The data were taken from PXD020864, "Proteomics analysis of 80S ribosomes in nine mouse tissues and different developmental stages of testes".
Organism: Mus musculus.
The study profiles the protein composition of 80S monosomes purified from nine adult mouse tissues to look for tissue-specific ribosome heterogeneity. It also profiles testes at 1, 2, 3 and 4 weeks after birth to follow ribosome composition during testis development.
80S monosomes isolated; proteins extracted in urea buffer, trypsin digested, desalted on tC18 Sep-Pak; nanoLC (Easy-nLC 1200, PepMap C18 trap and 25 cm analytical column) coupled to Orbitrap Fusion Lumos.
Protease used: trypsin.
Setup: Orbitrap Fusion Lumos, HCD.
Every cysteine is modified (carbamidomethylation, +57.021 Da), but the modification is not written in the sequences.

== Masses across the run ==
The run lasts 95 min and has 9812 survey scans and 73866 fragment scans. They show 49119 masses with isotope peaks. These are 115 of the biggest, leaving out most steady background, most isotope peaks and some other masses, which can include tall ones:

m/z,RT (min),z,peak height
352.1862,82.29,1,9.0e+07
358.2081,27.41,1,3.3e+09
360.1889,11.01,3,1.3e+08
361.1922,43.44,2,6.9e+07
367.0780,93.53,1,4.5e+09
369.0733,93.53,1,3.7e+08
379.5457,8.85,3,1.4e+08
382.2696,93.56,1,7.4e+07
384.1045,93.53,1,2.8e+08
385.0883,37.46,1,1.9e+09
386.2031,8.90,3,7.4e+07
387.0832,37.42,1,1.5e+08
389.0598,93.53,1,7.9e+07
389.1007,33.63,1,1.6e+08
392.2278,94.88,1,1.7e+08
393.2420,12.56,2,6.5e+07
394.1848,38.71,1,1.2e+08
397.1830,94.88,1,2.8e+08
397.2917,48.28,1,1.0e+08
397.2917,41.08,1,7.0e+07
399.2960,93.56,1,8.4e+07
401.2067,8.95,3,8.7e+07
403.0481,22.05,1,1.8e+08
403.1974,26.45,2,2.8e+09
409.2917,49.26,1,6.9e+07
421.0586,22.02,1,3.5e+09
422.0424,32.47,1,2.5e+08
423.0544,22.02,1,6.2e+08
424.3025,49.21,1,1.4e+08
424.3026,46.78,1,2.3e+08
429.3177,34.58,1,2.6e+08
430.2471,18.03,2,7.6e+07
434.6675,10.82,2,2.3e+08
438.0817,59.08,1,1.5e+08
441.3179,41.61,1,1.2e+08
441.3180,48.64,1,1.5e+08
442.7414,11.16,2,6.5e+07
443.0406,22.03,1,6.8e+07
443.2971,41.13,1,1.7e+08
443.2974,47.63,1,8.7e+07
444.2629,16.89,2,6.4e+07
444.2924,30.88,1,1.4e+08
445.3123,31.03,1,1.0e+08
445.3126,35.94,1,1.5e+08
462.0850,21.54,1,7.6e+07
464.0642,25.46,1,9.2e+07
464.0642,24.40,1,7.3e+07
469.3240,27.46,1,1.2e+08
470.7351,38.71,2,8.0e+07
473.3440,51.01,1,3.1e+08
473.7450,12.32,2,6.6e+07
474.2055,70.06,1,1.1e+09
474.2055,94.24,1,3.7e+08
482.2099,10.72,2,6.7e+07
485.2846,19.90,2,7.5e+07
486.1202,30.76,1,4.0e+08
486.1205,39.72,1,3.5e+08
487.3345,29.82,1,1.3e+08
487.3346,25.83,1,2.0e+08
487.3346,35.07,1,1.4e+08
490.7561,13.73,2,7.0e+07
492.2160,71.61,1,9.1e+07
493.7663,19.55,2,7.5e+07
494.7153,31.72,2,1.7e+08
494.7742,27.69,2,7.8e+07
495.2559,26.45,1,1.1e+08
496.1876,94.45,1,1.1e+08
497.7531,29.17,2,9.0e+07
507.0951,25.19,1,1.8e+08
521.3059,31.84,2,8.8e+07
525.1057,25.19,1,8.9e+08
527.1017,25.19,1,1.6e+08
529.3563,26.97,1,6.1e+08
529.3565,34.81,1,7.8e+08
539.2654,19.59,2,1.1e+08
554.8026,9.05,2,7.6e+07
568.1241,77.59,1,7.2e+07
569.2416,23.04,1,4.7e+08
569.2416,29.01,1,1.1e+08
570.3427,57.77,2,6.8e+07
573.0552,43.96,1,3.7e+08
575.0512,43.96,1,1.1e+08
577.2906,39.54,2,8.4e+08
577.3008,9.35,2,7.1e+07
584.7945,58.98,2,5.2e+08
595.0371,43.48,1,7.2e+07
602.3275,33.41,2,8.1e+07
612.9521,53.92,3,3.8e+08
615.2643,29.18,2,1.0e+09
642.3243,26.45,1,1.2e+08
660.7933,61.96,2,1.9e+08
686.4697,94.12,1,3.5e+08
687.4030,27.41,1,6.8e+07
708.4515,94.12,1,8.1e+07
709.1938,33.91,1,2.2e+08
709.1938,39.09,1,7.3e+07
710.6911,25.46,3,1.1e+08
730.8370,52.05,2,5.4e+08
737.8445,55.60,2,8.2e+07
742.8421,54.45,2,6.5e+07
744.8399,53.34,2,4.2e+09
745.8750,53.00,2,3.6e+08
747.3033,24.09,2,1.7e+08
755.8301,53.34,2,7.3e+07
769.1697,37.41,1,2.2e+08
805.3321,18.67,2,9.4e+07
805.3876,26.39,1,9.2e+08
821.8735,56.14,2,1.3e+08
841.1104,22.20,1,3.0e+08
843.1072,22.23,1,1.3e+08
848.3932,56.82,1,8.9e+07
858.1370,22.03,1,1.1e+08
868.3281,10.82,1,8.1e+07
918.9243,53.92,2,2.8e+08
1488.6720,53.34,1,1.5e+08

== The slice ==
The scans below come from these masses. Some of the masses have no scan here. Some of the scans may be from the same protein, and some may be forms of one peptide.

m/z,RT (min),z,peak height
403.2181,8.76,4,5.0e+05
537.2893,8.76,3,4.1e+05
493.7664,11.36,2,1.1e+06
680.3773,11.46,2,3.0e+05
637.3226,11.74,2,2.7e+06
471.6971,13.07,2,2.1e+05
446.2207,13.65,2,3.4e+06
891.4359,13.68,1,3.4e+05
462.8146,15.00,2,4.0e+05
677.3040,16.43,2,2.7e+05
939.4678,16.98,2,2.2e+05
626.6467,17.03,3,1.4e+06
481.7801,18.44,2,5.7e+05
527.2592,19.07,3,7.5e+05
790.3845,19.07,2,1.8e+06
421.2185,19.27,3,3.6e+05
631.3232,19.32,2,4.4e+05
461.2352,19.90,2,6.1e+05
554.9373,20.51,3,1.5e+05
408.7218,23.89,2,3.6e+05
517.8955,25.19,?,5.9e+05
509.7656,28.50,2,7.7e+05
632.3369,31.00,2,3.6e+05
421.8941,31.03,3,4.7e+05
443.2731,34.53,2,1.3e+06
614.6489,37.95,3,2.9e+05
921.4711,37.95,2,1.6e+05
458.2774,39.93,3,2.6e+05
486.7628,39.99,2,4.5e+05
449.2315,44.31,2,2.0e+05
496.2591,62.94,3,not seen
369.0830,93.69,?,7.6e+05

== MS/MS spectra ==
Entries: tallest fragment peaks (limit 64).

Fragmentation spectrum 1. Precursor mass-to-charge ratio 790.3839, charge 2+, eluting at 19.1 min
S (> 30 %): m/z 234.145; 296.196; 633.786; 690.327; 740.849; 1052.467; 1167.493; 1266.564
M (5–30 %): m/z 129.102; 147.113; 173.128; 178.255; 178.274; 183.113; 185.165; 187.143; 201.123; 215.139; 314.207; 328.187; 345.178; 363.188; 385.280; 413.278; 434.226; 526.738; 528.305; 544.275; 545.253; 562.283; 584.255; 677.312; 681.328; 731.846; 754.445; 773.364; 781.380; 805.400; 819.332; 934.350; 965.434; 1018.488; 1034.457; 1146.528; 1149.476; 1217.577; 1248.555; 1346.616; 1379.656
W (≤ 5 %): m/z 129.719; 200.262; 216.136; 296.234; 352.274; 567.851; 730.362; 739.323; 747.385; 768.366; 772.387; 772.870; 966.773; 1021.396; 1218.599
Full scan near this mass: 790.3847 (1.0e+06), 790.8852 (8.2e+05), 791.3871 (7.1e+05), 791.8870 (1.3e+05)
Matched peaks:
mz,ion
1167.493,y10
296.196,b3-H2O
690.327,y12++
1052.467,y9
1266.564,y11
740.849,y13++
234.145,y2
633.786,y11++
201.123,b2
781.380,prec-H2O++
965.434,y8
314.207,b3
1379.656,y12
183.113,b2-H2O
1346.616,b12
677.312,y6
584.255,y10++
173.128,a2
562.283,y5
434.226,y4
1018.488,b9
215.139,internal-TL
805.400,y7
147.113,y1
129.102,y1-H2O
363.188,y3
413.278,b4
1248.555,y11-H2O
187.143,internal-TL-CO
545.253,y5-NH3
328.187,internal-LVD
526.738,y9++
385.280,a4
1149.476,y10-H2O
1217.577,b11
681.328,y12-H2O++
1034.457,y9-H2O
345.178,y3-H2O
731.846,y13-H2O++
528.305,b5
544.275,y5-H2O
216.136,y2-H2O
What it could be: {"VTLVDSCKDQAESK": "99%"}
Source protein: Melanoma-associated antigen B4 (Mageb4, A2A9R3)

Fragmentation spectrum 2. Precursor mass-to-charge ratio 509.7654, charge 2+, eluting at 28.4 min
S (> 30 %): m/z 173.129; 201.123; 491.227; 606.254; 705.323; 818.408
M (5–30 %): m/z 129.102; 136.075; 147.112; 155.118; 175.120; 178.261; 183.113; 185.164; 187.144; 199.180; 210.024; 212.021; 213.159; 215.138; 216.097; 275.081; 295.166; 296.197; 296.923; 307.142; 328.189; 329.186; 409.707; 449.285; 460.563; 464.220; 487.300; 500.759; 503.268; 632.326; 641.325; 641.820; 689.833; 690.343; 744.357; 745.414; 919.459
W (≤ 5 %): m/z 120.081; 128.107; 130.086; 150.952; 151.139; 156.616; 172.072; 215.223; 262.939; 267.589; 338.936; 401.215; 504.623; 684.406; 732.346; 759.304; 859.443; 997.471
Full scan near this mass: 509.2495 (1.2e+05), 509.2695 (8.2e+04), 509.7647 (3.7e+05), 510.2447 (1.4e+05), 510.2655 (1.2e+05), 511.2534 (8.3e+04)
Matched peaks:
mz,ion
491.227,y4
818.408,y7
173.129,a2
606.254,y5
705.323,y6
201.123,b2
296.197,b3-H2O
919.459,y8
129.102,y1-H2O
183.113,b2-H2O
187.144,internal-TL-CO
185.164,internal-LV-CO
147.112,y1
215.138,internal-TL
307.142,y2
213.159,internal-LV
409.707,y7++
500.759,prec-H2O++
328.189,internal-LVD
130.086,y1-NH3
What it could be: {"VTLVDPSCK": "99%"}
Source protein: Melanoma-associated antigen B4 (Mageb4, A2A9R3)

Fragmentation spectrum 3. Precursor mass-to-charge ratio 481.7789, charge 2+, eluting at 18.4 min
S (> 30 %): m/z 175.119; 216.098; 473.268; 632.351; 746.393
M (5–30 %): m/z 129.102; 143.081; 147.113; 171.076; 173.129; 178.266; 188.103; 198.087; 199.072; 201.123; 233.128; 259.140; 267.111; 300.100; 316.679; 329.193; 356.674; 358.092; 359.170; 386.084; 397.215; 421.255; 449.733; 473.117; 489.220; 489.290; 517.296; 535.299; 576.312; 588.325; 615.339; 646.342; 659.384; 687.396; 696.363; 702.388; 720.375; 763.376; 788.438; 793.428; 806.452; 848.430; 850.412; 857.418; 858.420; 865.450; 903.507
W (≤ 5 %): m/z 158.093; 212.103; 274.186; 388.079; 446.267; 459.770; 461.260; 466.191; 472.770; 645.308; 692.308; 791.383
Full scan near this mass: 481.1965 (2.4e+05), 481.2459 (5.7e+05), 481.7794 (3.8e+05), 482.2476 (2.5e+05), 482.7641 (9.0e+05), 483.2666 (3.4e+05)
Matched peaks: nothing assigned
What it could be: unidentified

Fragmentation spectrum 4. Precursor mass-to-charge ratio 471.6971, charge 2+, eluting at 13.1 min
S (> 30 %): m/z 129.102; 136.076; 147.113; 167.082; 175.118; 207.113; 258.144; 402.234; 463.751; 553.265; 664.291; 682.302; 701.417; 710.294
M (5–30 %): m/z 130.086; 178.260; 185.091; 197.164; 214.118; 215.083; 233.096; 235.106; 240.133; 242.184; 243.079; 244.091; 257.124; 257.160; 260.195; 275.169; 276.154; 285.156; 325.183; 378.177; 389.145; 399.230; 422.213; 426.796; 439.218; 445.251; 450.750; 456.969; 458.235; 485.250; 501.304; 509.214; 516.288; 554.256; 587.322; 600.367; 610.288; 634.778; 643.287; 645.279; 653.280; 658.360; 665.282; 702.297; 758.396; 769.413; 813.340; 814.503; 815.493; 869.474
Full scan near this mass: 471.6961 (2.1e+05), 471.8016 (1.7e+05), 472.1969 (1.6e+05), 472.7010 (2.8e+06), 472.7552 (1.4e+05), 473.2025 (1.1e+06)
Matched peaks:
mz,ion
129.102,y1-H2O
682.302,y5
136.076,immonium Y
147.113,y1
258.144,y2-H2O
553.265,y4
664.291,y5-H2O
243.079,b2-H2O
439.218,y3
276.154,y2
130.086,y1-NH3
665.282,y5-NH3
233.096,a2
813.340,y6
What it could be: {"EMENYEK": "99%"}
Source protein: THO complex subunit 7 homolog (Thoc7, Q7TMY4)

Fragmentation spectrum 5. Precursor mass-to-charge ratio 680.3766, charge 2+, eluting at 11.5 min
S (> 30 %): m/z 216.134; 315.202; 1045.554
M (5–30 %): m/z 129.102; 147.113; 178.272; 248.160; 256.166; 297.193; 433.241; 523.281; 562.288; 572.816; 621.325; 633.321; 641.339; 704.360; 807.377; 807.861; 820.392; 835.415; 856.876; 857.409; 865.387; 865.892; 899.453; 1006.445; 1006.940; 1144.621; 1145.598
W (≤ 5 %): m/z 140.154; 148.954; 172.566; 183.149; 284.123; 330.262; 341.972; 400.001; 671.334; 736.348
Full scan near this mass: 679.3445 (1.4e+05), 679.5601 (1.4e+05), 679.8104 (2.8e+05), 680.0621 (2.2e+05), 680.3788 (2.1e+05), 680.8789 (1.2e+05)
Matched peaks:
mz,ion
1045.554,y10
315.202,b3
216.134,b2
297.193,b3-H2O
129.102,y1-H2O
523.281,y10++
835.415,y8
1144.621,y11
572.816,y11++
621.325,y6
147.113,y1
736.348,y7
What it could be: {"SKVPLVDSSGKDK": "99%"}
Source protein: Melanoma-associated antigen B4 (Mageb4, A2A9R3)

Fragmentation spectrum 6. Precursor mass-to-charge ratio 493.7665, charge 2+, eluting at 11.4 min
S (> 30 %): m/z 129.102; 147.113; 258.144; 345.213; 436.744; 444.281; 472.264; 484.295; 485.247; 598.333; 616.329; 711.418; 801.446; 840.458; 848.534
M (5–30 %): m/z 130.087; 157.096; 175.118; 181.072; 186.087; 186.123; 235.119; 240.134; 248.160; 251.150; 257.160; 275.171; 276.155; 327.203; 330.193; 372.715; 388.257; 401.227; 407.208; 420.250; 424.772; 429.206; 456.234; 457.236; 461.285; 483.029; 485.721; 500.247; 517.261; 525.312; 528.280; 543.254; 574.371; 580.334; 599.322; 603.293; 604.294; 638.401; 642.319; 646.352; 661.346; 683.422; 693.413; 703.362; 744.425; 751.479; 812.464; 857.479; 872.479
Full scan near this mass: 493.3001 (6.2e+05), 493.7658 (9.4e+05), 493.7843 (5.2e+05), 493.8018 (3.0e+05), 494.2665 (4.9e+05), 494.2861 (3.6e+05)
Matched peaks:
mz,ion
129.102,y1-H2O
147.113,y1
345.213,y3
616.329,y6
444.281,y4
801.446,y8
436.744,y9++
401.227,y8++
130.087,y1-NH3
257.160,internal-AGK
543.254,b6
642.319,b7
186.087,b2
248.160,y2
744.425,y7
872.479,y9
372.715,y7++
327.203,y3-H2O
What it could be: {"[+43.0058]-AAGKGDVPTK": "85%"}
Source protein: Large ribosomal subunit protein eL8 (Rpl7a, P12970)

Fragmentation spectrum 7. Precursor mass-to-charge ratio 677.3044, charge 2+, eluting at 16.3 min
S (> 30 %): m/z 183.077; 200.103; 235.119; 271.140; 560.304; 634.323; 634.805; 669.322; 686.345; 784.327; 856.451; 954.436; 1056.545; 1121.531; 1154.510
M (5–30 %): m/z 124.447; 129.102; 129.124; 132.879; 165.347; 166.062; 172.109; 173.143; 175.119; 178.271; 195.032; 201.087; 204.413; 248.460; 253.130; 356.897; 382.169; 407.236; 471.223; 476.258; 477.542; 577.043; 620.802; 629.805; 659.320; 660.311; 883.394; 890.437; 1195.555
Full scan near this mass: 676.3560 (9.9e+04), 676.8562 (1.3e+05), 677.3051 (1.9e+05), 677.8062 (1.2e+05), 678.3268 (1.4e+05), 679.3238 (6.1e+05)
Matched peaks:
mz,ion
200.103,b2
686.345,y8-H3PO4
784.327,y8
1154.510,y12
271.140,b3
560.304,y6
183.077,b2-NH3
856.451,y10-H3PO4
954.436,y10
1056.545,y12-H3PO4
471.223,b5
883.394,y9
382.169,b4-H2O
129.102,y1-H2O
201.087,internal-AE
253.130,b3-H2O
172.109,a2
What it could be: {"AQAEAVGS[+79.9663]PGTSAK": "90%"}
Source protein: Melanoma-associated antigen B4 (Mageb4, A2A9R3)

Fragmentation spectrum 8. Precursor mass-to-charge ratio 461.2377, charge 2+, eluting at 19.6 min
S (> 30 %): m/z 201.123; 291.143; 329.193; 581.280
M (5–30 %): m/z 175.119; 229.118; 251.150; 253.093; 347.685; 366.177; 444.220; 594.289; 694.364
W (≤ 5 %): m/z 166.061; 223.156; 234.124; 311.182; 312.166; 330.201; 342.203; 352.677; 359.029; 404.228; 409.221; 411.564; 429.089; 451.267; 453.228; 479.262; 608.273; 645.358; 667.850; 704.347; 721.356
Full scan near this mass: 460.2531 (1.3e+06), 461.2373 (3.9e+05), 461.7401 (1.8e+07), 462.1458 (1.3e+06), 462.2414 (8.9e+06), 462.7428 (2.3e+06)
Compared with scan 1, this peptide measures about 658.29 Da lighter. The peaks in common include that scan's b2. Moved by the same mass: scan 1's y11 to 608.273 (y5 here), y12 to 721.356 (y6 here).
Matched peaks:
mz,ion
201.123,b2
721.356,y6
608.273,y5
What it could be: {"VTLVDSCK": "90%"}
Source protein: Melanoma-associated antigen B4 (Mageb4, A2A9R3)
Probably mixed in: DIIHDPGR (2+, m/z 461.74): y1 175.119, b2 229.118, y3 329.193, b3 342.203, y4 444.220, b4 479.262, y5 581.280, b5 594.289, y6 694.364

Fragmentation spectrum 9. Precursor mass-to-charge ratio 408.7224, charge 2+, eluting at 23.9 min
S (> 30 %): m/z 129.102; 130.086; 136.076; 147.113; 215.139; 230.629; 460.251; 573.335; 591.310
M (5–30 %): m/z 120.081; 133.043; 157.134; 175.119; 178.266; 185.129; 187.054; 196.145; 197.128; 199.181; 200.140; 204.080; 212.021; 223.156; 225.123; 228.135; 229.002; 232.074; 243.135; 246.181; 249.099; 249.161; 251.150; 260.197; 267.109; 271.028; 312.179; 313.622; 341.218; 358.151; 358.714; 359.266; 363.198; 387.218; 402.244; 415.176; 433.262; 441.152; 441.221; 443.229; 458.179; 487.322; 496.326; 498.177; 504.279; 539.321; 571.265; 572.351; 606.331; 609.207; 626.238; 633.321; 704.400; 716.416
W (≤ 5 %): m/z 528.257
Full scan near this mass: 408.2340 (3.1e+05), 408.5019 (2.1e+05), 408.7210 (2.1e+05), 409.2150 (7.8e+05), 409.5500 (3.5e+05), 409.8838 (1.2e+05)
Matched peaks:
mz,ion
147.113,y1
136.076,immonium Y
130.086,y1-NH3
129.102,y1-H2O
496.326,y4
458.179,b4
246.181,y2
571.265,b5
358.151,internal-GYH
359.266,y3
358.714,y6++
716.416,y6
What it could be: {"[+43.0058]-GGYHLVK": "70%"}
Source protein: SRSF protein kinase 1 (Srpk1, O70551), if the peptide is right

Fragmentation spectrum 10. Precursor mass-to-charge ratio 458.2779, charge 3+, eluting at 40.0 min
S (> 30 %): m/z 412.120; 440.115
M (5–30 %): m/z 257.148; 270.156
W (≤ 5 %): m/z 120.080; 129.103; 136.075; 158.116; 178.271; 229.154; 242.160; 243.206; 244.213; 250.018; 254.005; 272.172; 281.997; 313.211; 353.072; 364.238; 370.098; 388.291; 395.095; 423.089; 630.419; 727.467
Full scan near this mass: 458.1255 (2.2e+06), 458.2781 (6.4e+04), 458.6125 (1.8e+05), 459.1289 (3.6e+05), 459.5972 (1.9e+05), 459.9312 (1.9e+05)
Matched peaks:
mz,ion
727.467,y6
129.103,y1-H2O
364.238,y6++
120.080,immonium F
630.419,y5
388.291,y3
What it could be: {"FKEQLPEILKK": "90%"}
Source protein: Melanoma-associated antigen B4 (Mageb4, A2A9R3)

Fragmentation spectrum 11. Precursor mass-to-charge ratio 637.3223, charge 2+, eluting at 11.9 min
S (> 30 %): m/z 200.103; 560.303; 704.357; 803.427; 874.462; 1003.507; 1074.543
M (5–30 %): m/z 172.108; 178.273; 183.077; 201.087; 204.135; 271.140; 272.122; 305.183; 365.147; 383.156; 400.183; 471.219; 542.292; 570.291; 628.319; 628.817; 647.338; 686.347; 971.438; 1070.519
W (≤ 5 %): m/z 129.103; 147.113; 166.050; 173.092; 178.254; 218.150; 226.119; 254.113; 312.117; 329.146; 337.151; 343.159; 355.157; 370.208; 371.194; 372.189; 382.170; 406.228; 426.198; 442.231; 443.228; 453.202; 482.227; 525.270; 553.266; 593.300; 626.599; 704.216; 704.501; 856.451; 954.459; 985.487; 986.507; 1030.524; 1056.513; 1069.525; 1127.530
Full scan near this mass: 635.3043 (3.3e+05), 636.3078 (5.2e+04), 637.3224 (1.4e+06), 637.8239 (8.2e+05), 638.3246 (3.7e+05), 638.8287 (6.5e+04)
Relative to scan 7, the neutral mass is about 79.96 Da lighter. Recurring here: that scan's b2, b3, b5 and y6. Moved by the same mass: scan 7's y8 to 704.357, y9 to 803.427, y10 to 874.462, y12 to 1074.543.
Matched peaks:
mz,ion
704.357,y8
1074.543,y12
200.103,b2
874.462,y10
560.303,y6
803.427,y9
1003.507,y11
271.140,b3
183.077,b2-NH3
647.338,y7
272.122,internal-AEA
400.183,b4
383.156,b4-NH3
628.817,prec-H2O++ isotope
471.219,b5
201.087,internal-AE
542.292,y6-H2O
628.319,prec-H2O++
570.291,b6
305.183,y3
686.347,y8-H2O
172.108,a2
147.113,y1
985.487,y11-H2O
371.194,internal-AEAV
129.103,y1-H2O
329.146,internal-QAE
382.170,b4-H2O
218.150,y2
372.189,a4
856.451,y10-H2O
343.159,internal-SPGT
406.228,y4
1127.530,b13
173.092,internal-AE-CO
254.113,b3-NH3
443.228,a5
553.266,b6-NH3
What it could be: {"AQAEAVGSPGTSAK": "99%"}
Source protein: Melanoma-associated antigen B4 (Mageb4, A2A9R3)

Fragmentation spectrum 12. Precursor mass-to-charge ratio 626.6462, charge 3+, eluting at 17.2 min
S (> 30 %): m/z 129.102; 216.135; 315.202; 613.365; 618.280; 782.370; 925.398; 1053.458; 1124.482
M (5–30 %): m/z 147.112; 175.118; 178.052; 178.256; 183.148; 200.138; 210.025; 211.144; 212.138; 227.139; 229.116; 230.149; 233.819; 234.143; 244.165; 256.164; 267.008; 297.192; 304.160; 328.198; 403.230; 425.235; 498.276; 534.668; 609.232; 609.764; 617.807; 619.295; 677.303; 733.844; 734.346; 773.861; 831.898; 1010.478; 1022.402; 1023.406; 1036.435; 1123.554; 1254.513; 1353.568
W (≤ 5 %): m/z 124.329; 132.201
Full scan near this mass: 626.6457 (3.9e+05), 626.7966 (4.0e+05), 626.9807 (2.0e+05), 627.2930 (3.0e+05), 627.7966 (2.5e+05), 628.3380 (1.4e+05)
Matched peaks:
mz,ion
782.370,y14++
129.102,y1-H2O
216.135,b2
315.202,b3
831.898,y15++
297.192,b3-H2O
677.303,y6
234.143,y2
425.235,internal-PLVD
1254.513,y11
147.112,y1
773.861,y14-NH3++
734.346,y13++ isotope
733.844,y13++
What it could be: {"SKVPLVDSSCKDQAESK": "90%"}
Source protein: Melanoma-associated antigen B4 (Mageb4, A2A9R3)

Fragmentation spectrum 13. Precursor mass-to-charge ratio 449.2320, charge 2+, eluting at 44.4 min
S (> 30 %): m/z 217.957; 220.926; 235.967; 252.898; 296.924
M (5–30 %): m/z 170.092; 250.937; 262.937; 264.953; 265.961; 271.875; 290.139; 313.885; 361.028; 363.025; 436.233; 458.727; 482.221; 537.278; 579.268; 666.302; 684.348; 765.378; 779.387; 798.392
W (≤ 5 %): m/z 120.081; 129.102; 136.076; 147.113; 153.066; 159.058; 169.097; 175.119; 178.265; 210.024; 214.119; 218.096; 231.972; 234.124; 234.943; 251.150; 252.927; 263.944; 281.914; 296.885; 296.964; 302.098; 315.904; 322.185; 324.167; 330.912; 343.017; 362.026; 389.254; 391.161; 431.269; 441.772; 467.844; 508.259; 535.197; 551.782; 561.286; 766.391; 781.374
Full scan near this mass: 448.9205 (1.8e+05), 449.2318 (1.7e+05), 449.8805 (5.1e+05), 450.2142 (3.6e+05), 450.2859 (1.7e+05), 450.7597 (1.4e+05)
Matched peaks:
mz,ion
684.348,y5
537.278,y4
798.392,y6
436.233,y3
175.119,y1
120.081,immonium F
214.119,b2
What it could be: {"VNFTFNR": "90%"}
Source protein: Putative helicase MOV-10 (Mov10, P23249)
Probably mixed in: NMSVHLSPCFR (3+, m/z 449.88): y2 322.185, y3 482.221, y4 579.268, y5 666.302, y6 779.387

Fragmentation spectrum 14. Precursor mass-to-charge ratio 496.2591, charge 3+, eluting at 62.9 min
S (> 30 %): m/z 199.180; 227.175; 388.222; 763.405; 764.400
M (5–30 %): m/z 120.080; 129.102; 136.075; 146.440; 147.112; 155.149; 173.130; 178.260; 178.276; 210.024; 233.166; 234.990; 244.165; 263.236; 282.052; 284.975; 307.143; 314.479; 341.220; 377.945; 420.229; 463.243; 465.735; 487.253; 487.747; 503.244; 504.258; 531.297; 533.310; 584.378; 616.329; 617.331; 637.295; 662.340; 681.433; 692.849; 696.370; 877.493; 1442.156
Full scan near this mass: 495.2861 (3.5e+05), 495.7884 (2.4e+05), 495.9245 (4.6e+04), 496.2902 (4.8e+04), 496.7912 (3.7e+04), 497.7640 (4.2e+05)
Matched peaks:
mz,ion
531.297,b5
696.370,y5
533.310,y4
662.340,b6
136.075,immonium Y
307.143,y2
147.112,y1
420.229,y3
129.102,y1-H2O
What it could be: {"KTGMLMQYLLCK picked at isotope +1": "90%"}
Source protein: Melanoma-associated antigen B4 (Mageb4, A2A9R3)

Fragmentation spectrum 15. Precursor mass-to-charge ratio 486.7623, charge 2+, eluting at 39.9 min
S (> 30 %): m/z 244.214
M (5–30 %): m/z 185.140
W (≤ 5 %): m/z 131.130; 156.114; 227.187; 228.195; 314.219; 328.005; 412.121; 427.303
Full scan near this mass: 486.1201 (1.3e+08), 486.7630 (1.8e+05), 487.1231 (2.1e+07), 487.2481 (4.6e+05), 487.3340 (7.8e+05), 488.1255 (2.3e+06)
Matched peaks: nothing assigned
What it could be: {"LNIEMQPK": "60%"}
Source protein: Transcription initiation factor TFIID subunit 3 (Taf3, Q5HZG4), if the peptide is right

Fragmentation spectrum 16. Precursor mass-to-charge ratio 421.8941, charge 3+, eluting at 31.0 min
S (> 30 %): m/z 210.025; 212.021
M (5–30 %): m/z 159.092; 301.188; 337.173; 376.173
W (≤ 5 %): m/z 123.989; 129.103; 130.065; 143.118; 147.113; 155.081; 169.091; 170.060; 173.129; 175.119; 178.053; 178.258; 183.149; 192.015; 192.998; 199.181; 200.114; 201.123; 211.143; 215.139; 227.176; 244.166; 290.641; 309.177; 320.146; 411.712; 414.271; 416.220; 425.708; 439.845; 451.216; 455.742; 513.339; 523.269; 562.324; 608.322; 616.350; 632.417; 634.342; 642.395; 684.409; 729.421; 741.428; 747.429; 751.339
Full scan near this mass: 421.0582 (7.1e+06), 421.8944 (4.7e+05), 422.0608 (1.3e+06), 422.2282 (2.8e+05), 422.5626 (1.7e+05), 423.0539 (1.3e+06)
Matched peaks:
mz,ion
159.092,immonium W
376.173,b6++
301.188,y3
337.173,b2
741.428,y8
414.271,y4
244.166,y2
320.146,b2-NH3
416.220,prec-NH3+++
751.339,b6
129.103,y1-H2O
200.114,b1
147.113,y1
290.641,b4++
425.708,b7++
684.409,y7
169.091,b2++
309.177,a2
455.742,y9-NH3++
513.339,y5
What it could be: {"[+43.0058]-RHWGGNVLGPK": "90%"}
Source protein: Large ribosomal subunit protein eL8 (Rpl7a, P12970)

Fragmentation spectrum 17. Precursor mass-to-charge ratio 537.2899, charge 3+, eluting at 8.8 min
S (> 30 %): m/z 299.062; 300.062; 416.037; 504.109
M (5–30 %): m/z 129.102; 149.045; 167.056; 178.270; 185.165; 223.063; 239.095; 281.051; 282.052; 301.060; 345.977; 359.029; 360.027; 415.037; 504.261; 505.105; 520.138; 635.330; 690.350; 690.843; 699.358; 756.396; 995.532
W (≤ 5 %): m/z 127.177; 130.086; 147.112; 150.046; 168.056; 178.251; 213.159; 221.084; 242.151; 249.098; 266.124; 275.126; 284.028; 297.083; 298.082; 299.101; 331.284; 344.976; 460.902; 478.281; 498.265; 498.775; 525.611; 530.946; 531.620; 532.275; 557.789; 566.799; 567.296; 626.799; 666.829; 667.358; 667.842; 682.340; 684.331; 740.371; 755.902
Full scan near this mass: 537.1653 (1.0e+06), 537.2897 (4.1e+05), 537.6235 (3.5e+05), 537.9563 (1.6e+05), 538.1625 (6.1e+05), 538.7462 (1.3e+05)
Matched peaks:
mz,ion
185.165,a2
690.843,y11-NH3++
699.358,y11++
129.102,y1-H2O
635.330,y10++
995.532,y8
690.350,y11-H2O++
567.296,y9++ isotope
566.799,y9++
498.265,y8++
531.620,prec-NH3+++
147.112,y1
130.086,y1-NH3
755.902,y12++
213.159,b2
666.829,b11-H2O++
557.789,y9-H2O++
478.281,b4
What it could be: {"VIQHHPDRHETLK": "90%"}
Source protein: THO complex subunit 7 homolog (Thoc7, Q7TMY4)

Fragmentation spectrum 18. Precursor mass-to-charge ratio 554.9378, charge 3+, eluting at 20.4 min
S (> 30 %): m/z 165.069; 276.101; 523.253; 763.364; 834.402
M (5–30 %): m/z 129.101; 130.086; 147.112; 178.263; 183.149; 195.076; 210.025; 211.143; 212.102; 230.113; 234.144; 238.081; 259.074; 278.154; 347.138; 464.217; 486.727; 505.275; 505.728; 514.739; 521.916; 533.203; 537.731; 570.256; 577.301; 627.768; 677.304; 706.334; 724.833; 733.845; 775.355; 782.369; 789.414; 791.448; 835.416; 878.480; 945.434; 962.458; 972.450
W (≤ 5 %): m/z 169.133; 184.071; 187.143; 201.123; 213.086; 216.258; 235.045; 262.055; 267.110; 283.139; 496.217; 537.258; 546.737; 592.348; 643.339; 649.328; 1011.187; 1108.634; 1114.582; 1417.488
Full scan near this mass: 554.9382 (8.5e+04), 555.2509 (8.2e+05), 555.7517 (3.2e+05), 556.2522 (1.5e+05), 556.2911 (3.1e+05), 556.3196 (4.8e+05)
Relative to scan 12, this peptide measures about 215.13 Da lighter. The peaks in common include that scan's y1, y2, y6, y13++ and y14++.
Matched peaks:
mz,ion
521.916,y14+++
677.304,y6
147.112,y1
733.845,y13++
129.101,y1-H2O
782.369,y14++
627.768,y11++
570.256,y10++
234.144,y2
706.334,b13-H2O++
130.086,y1-NH3
724.833,y13-H2O++
169.133,a2
What it could be: {"VPLVDSSCKDQAESK": "90%"}
Source protein: Melanoma-associated antigen B4 (Mageb4, A2A9R3)
Probably mixed in: M[+15.9949]QAGEIGEMK (2+, m/z 555.25): b2 276.101, y2 278.154, b3 347.138, y4 464.217, b5 533.203, y5 577.301, y7 763.364, y8 834.402, y9 962.458

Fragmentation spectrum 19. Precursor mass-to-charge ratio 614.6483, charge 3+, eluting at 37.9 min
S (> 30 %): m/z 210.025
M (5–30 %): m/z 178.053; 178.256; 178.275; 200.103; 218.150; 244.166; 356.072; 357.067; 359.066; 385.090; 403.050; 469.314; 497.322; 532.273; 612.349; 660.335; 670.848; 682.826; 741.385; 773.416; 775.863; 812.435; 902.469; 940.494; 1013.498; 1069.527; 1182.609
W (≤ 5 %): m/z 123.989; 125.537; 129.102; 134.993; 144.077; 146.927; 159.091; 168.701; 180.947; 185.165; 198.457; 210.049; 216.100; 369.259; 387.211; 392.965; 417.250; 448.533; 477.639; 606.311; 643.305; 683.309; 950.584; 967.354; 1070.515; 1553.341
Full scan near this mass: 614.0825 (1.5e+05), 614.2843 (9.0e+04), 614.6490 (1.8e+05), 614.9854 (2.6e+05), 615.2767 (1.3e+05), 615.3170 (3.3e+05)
Matched peaks:
mz,ion
741.385,b6
660.335,y6
1069.527,b9
773.416,y7
812.435,b7
532.273,y5
902.469,y8
940.494,b8
612.349,b5
497.322,b4
1013.498,y9-NH3
218.150,y2
1182.609,b10
643.305,y6-NH3
417.250,y4
129.102,y1-H2O
369.259,b3
387.211,y7++
What it could be: {"RLVQDEAQELQDAQAK": "99%"}
Source protein: Melanoma-associated antigen B4 (Mageb4, A2A9R3)

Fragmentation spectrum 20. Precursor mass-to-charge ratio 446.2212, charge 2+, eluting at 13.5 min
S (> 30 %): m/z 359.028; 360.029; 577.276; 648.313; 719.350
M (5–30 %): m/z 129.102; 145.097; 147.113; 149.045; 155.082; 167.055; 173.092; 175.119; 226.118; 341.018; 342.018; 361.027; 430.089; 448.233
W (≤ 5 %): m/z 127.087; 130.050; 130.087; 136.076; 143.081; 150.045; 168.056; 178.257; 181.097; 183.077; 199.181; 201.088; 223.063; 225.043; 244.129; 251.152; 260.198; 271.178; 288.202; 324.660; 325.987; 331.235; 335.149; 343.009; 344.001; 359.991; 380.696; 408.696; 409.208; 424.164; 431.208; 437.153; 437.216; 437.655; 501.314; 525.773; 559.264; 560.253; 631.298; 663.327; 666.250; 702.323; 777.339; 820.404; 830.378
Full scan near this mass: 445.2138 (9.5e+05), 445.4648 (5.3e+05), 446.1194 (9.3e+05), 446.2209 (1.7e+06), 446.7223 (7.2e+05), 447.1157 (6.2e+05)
Matched peaks:
mz,ion
719.350,y6
648.313,y5
577.276,y4
145.097,a2
173.092,b2
155.082,b2-H2O
226.118,b3-H2O
448.233,y3
175.119,y1
820.404,y7
143.081,internal-AA
437.216,prec-H2O++
244.129,b3
288.202,y2
183.077,internal-AE-H2O
431.208,y3-NH3
559.264,y4-H2O
702.323,y6-NH3
201.088,internal-AE
560.253,y4-NH3
324.660,y5++
271.178,y2-NH3
What it could be: {"ATAAECLR": "99%"}
Source protein: SRSF protein kinase 1 (Srpk1, O70551)

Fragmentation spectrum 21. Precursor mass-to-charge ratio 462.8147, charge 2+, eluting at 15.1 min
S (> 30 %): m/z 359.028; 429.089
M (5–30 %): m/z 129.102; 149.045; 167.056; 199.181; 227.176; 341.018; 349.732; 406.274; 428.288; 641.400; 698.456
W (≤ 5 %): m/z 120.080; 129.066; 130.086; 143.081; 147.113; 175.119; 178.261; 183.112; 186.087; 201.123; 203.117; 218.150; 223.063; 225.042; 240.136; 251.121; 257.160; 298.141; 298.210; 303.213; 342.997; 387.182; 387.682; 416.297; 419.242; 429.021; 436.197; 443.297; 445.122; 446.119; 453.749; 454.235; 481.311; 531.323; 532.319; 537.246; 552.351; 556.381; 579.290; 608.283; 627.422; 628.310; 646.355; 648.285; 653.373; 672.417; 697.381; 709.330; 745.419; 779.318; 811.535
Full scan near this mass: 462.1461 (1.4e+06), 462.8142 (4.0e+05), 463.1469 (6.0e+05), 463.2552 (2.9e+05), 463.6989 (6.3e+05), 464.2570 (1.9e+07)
Matched peaks:
mz,ion
698.456,y7
199.181,a2
428.288,y4
129.102,y1-H2O
349.732,y7++
406.274,y8++
227.176,b2
147.113,y1
627.422,y6
130.086,y1-NH3
811.535,y8
201.123,y2-NH3
298.210,b3
556.381,y5
218.150,y2
What it could be: {"LLAAKPLAK": "99%"}
Source protein: Procollagen galactosyltransferase 1 (Colgalt1, Q8K297)
Probably mixed in: KGTEVQVDDIKR (3+, m/z 463.26): y1 175.119, y2 303.213, y3 416.297, y4 531.323, y5 646.355, y6 745.419

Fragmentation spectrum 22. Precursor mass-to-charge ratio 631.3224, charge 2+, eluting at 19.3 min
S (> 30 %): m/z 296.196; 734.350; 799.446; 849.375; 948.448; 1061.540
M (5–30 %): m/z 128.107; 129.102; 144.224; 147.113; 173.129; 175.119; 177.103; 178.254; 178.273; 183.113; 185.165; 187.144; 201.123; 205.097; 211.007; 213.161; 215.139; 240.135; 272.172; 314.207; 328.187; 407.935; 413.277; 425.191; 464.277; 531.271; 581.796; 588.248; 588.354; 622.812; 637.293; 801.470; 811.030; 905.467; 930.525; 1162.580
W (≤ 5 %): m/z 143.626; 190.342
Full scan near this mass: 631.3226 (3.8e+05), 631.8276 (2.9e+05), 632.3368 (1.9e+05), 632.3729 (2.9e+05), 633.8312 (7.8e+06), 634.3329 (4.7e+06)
Compared with scan 2, the neutral mass is about 243.11 Da heavier. The peaks in common include scan 2's b2 and y1. Moved by the same mass, divided by the ion's charge: scan 2's y4 to 734.350 (y6 here), y5 to 849.375 (y7 here), y6 to 948.448 (y8 here), y7 to 1061.540 (y9 here), y7++ to 531.271 (y9++ here).
Matched peaks:
mz,ion
734.350,y6
849.375,y7
296.196,b3-H2O
948.448,y8
1061.540,y9
129.102,y1-H2O
201.123,b2
581.796,y10++
531.271,y9++
183.113,b2-H2O
314.207,b3
215.139,internal-TL
588.248,internal-PSCKD
173.129,a2
328.187,internal-LVD
1162.580,y10
185.165,internal-LV-CO
187.144,internal-TL-CO
213.161,internal-LV
622.812,prec-NH3++
637.293,y5
425.191,y7++
147.113,y1
413.277,b4
What it could be: {"VTLVDPSCKDK": "90%"}
Source protein: Melanoma-associated antigen B4 (Mageb4, A2A9R3)

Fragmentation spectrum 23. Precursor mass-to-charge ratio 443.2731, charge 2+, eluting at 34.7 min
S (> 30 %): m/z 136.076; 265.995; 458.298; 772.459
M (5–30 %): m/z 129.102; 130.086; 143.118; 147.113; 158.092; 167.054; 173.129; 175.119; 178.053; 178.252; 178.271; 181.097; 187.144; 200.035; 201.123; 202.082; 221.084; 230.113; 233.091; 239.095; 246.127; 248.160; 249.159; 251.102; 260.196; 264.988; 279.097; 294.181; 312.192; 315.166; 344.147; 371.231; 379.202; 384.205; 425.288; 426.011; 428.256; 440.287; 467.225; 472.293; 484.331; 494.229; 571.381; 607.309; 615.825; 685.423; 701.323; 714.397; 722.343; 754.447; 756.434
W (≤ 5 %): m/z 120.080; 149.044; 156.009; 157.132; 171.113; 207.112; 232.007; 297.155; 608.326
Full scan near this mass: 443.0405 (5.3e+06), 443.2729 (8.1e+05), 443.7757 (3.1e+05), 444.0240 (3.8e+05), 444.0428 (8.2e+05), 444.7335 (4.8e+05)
Matched peaks:
mz,ion
772.459,y7
458.298,y4
685.423,y6
173.129,a2
201.123,b2
315.166,b3
294.181,internal-IPT-H2O
147.113,y1
260.196,y2
440.287,y4-H2O
571.381,y5
129.102,y1-H2O
130.086,y1-NH3
754.447,y7-H2O
312.192,internal-IPT
297.155,b3-H2O
What it could be: {"ISNIPTIK": "99%"}
Source protein: Glutathione S-transferase A4 (Gsta4, P24472)

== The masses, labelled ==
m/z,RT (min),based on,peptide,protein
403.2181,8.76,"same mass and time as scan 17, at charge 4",VIQHHPDRHETLK,Thoc7
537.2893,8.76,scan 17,VIQHHPDRHETLK,Thoc7
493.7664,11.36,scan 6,[+43.0058]-AAGKGDVPTK,Rpl7a
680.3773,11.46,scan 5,SKVPLVDSSGKDK,Mageb4
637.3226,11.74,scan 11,AQAEAVGSPGTSAK,Mageb4
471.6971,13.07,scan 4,EMENYEK,Thoc7
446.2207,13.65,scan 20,ATAAECLR,Srpk1
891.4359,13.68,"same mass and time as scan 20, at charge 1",ATAAECLR,Srpk1
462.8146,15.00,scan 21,LLAAKPLAK,Colgalt1
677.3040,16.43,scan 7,AQAEAVGS[+79.9663]PGTSAK,Mageb4
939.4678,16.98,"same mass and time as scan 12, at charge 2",SKVPLVDSSCKDQAESK,Mageb4
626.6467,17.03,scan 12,SKVPLVDSSCKDQAESK,Mageb4
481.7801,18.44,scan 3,unlabelled,-
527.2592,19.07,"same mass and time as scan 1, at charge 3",VTLVDSCKDQAESK,Mageb4
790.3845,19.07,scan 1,VTLVDSCKDQAESK,Mageb4
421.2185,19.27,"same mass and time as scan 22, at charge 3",VTLVDPSCKDK,Mageb4
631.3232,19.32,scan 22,VTLVDPSCKDK,Mageb4
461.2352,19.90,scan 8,VTLVDSCK,Mageb4
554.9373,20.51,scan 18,VPLVDSSCKDQAESK,Mageb4
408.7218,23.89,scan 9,[+43.0058]-GGYHLVK (uncertain),"Srpk1, if the peptide is right"
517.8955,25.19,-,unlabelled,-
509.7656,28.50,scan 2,VTLVDPSCK,Mageb4
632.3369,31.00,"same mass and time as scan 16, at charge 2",[+43.0058]-RHWGGNVLGPK,Rpl7a
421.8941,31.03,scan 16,[+43.0058]-RHWGGNVLGPK,Rpl7a
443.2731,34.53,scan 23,ISNIPTIK,Gsta4
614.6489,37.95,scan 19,RLVQDEAQELQDAQAK,Mageb4
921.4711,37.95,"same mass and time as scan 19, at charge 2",RLVQDEAQELQDAQAK,Mageb4
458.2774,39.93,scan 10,FKEQLPEILKK,Mageb4
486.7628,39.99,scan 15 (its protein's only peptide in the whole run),LNIEMQPK (uncertain),"Taf3, if the peptide is right (rests on one peptide)"
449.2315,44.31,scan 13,VNFTFNR,Mov10
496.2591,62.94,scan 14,KTGMLMQYLLCK picked at isotope +1,Mageb4
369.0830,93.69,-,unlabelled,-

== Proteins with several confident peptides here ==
- Scans 1, 2, 5, 7, 8, 10, 11, 12, 14, 18, 19 and 22: 11 peptides of Melanoma-associated antigen B4 (Mageb4, A2A9R3). These scans cover residues 16-31, 114-125, 145-155, 318-331, 368-376, 395-425, 456-466 and 542-554 of its 556 residues.
- Scans 4 and 17: 2 peptides of THO complex subunit 7 homolog (Thoc7, Q7TMY4). These scans cover residues 77-83 and 125-137 of its 204 residues.
- Scans 6 and 16: 2 peptides of Large ribosomal subunit protein eL8 (Rpl7a, P12970). These scans cover residues 122-131 and 235-245 of its 266 residues.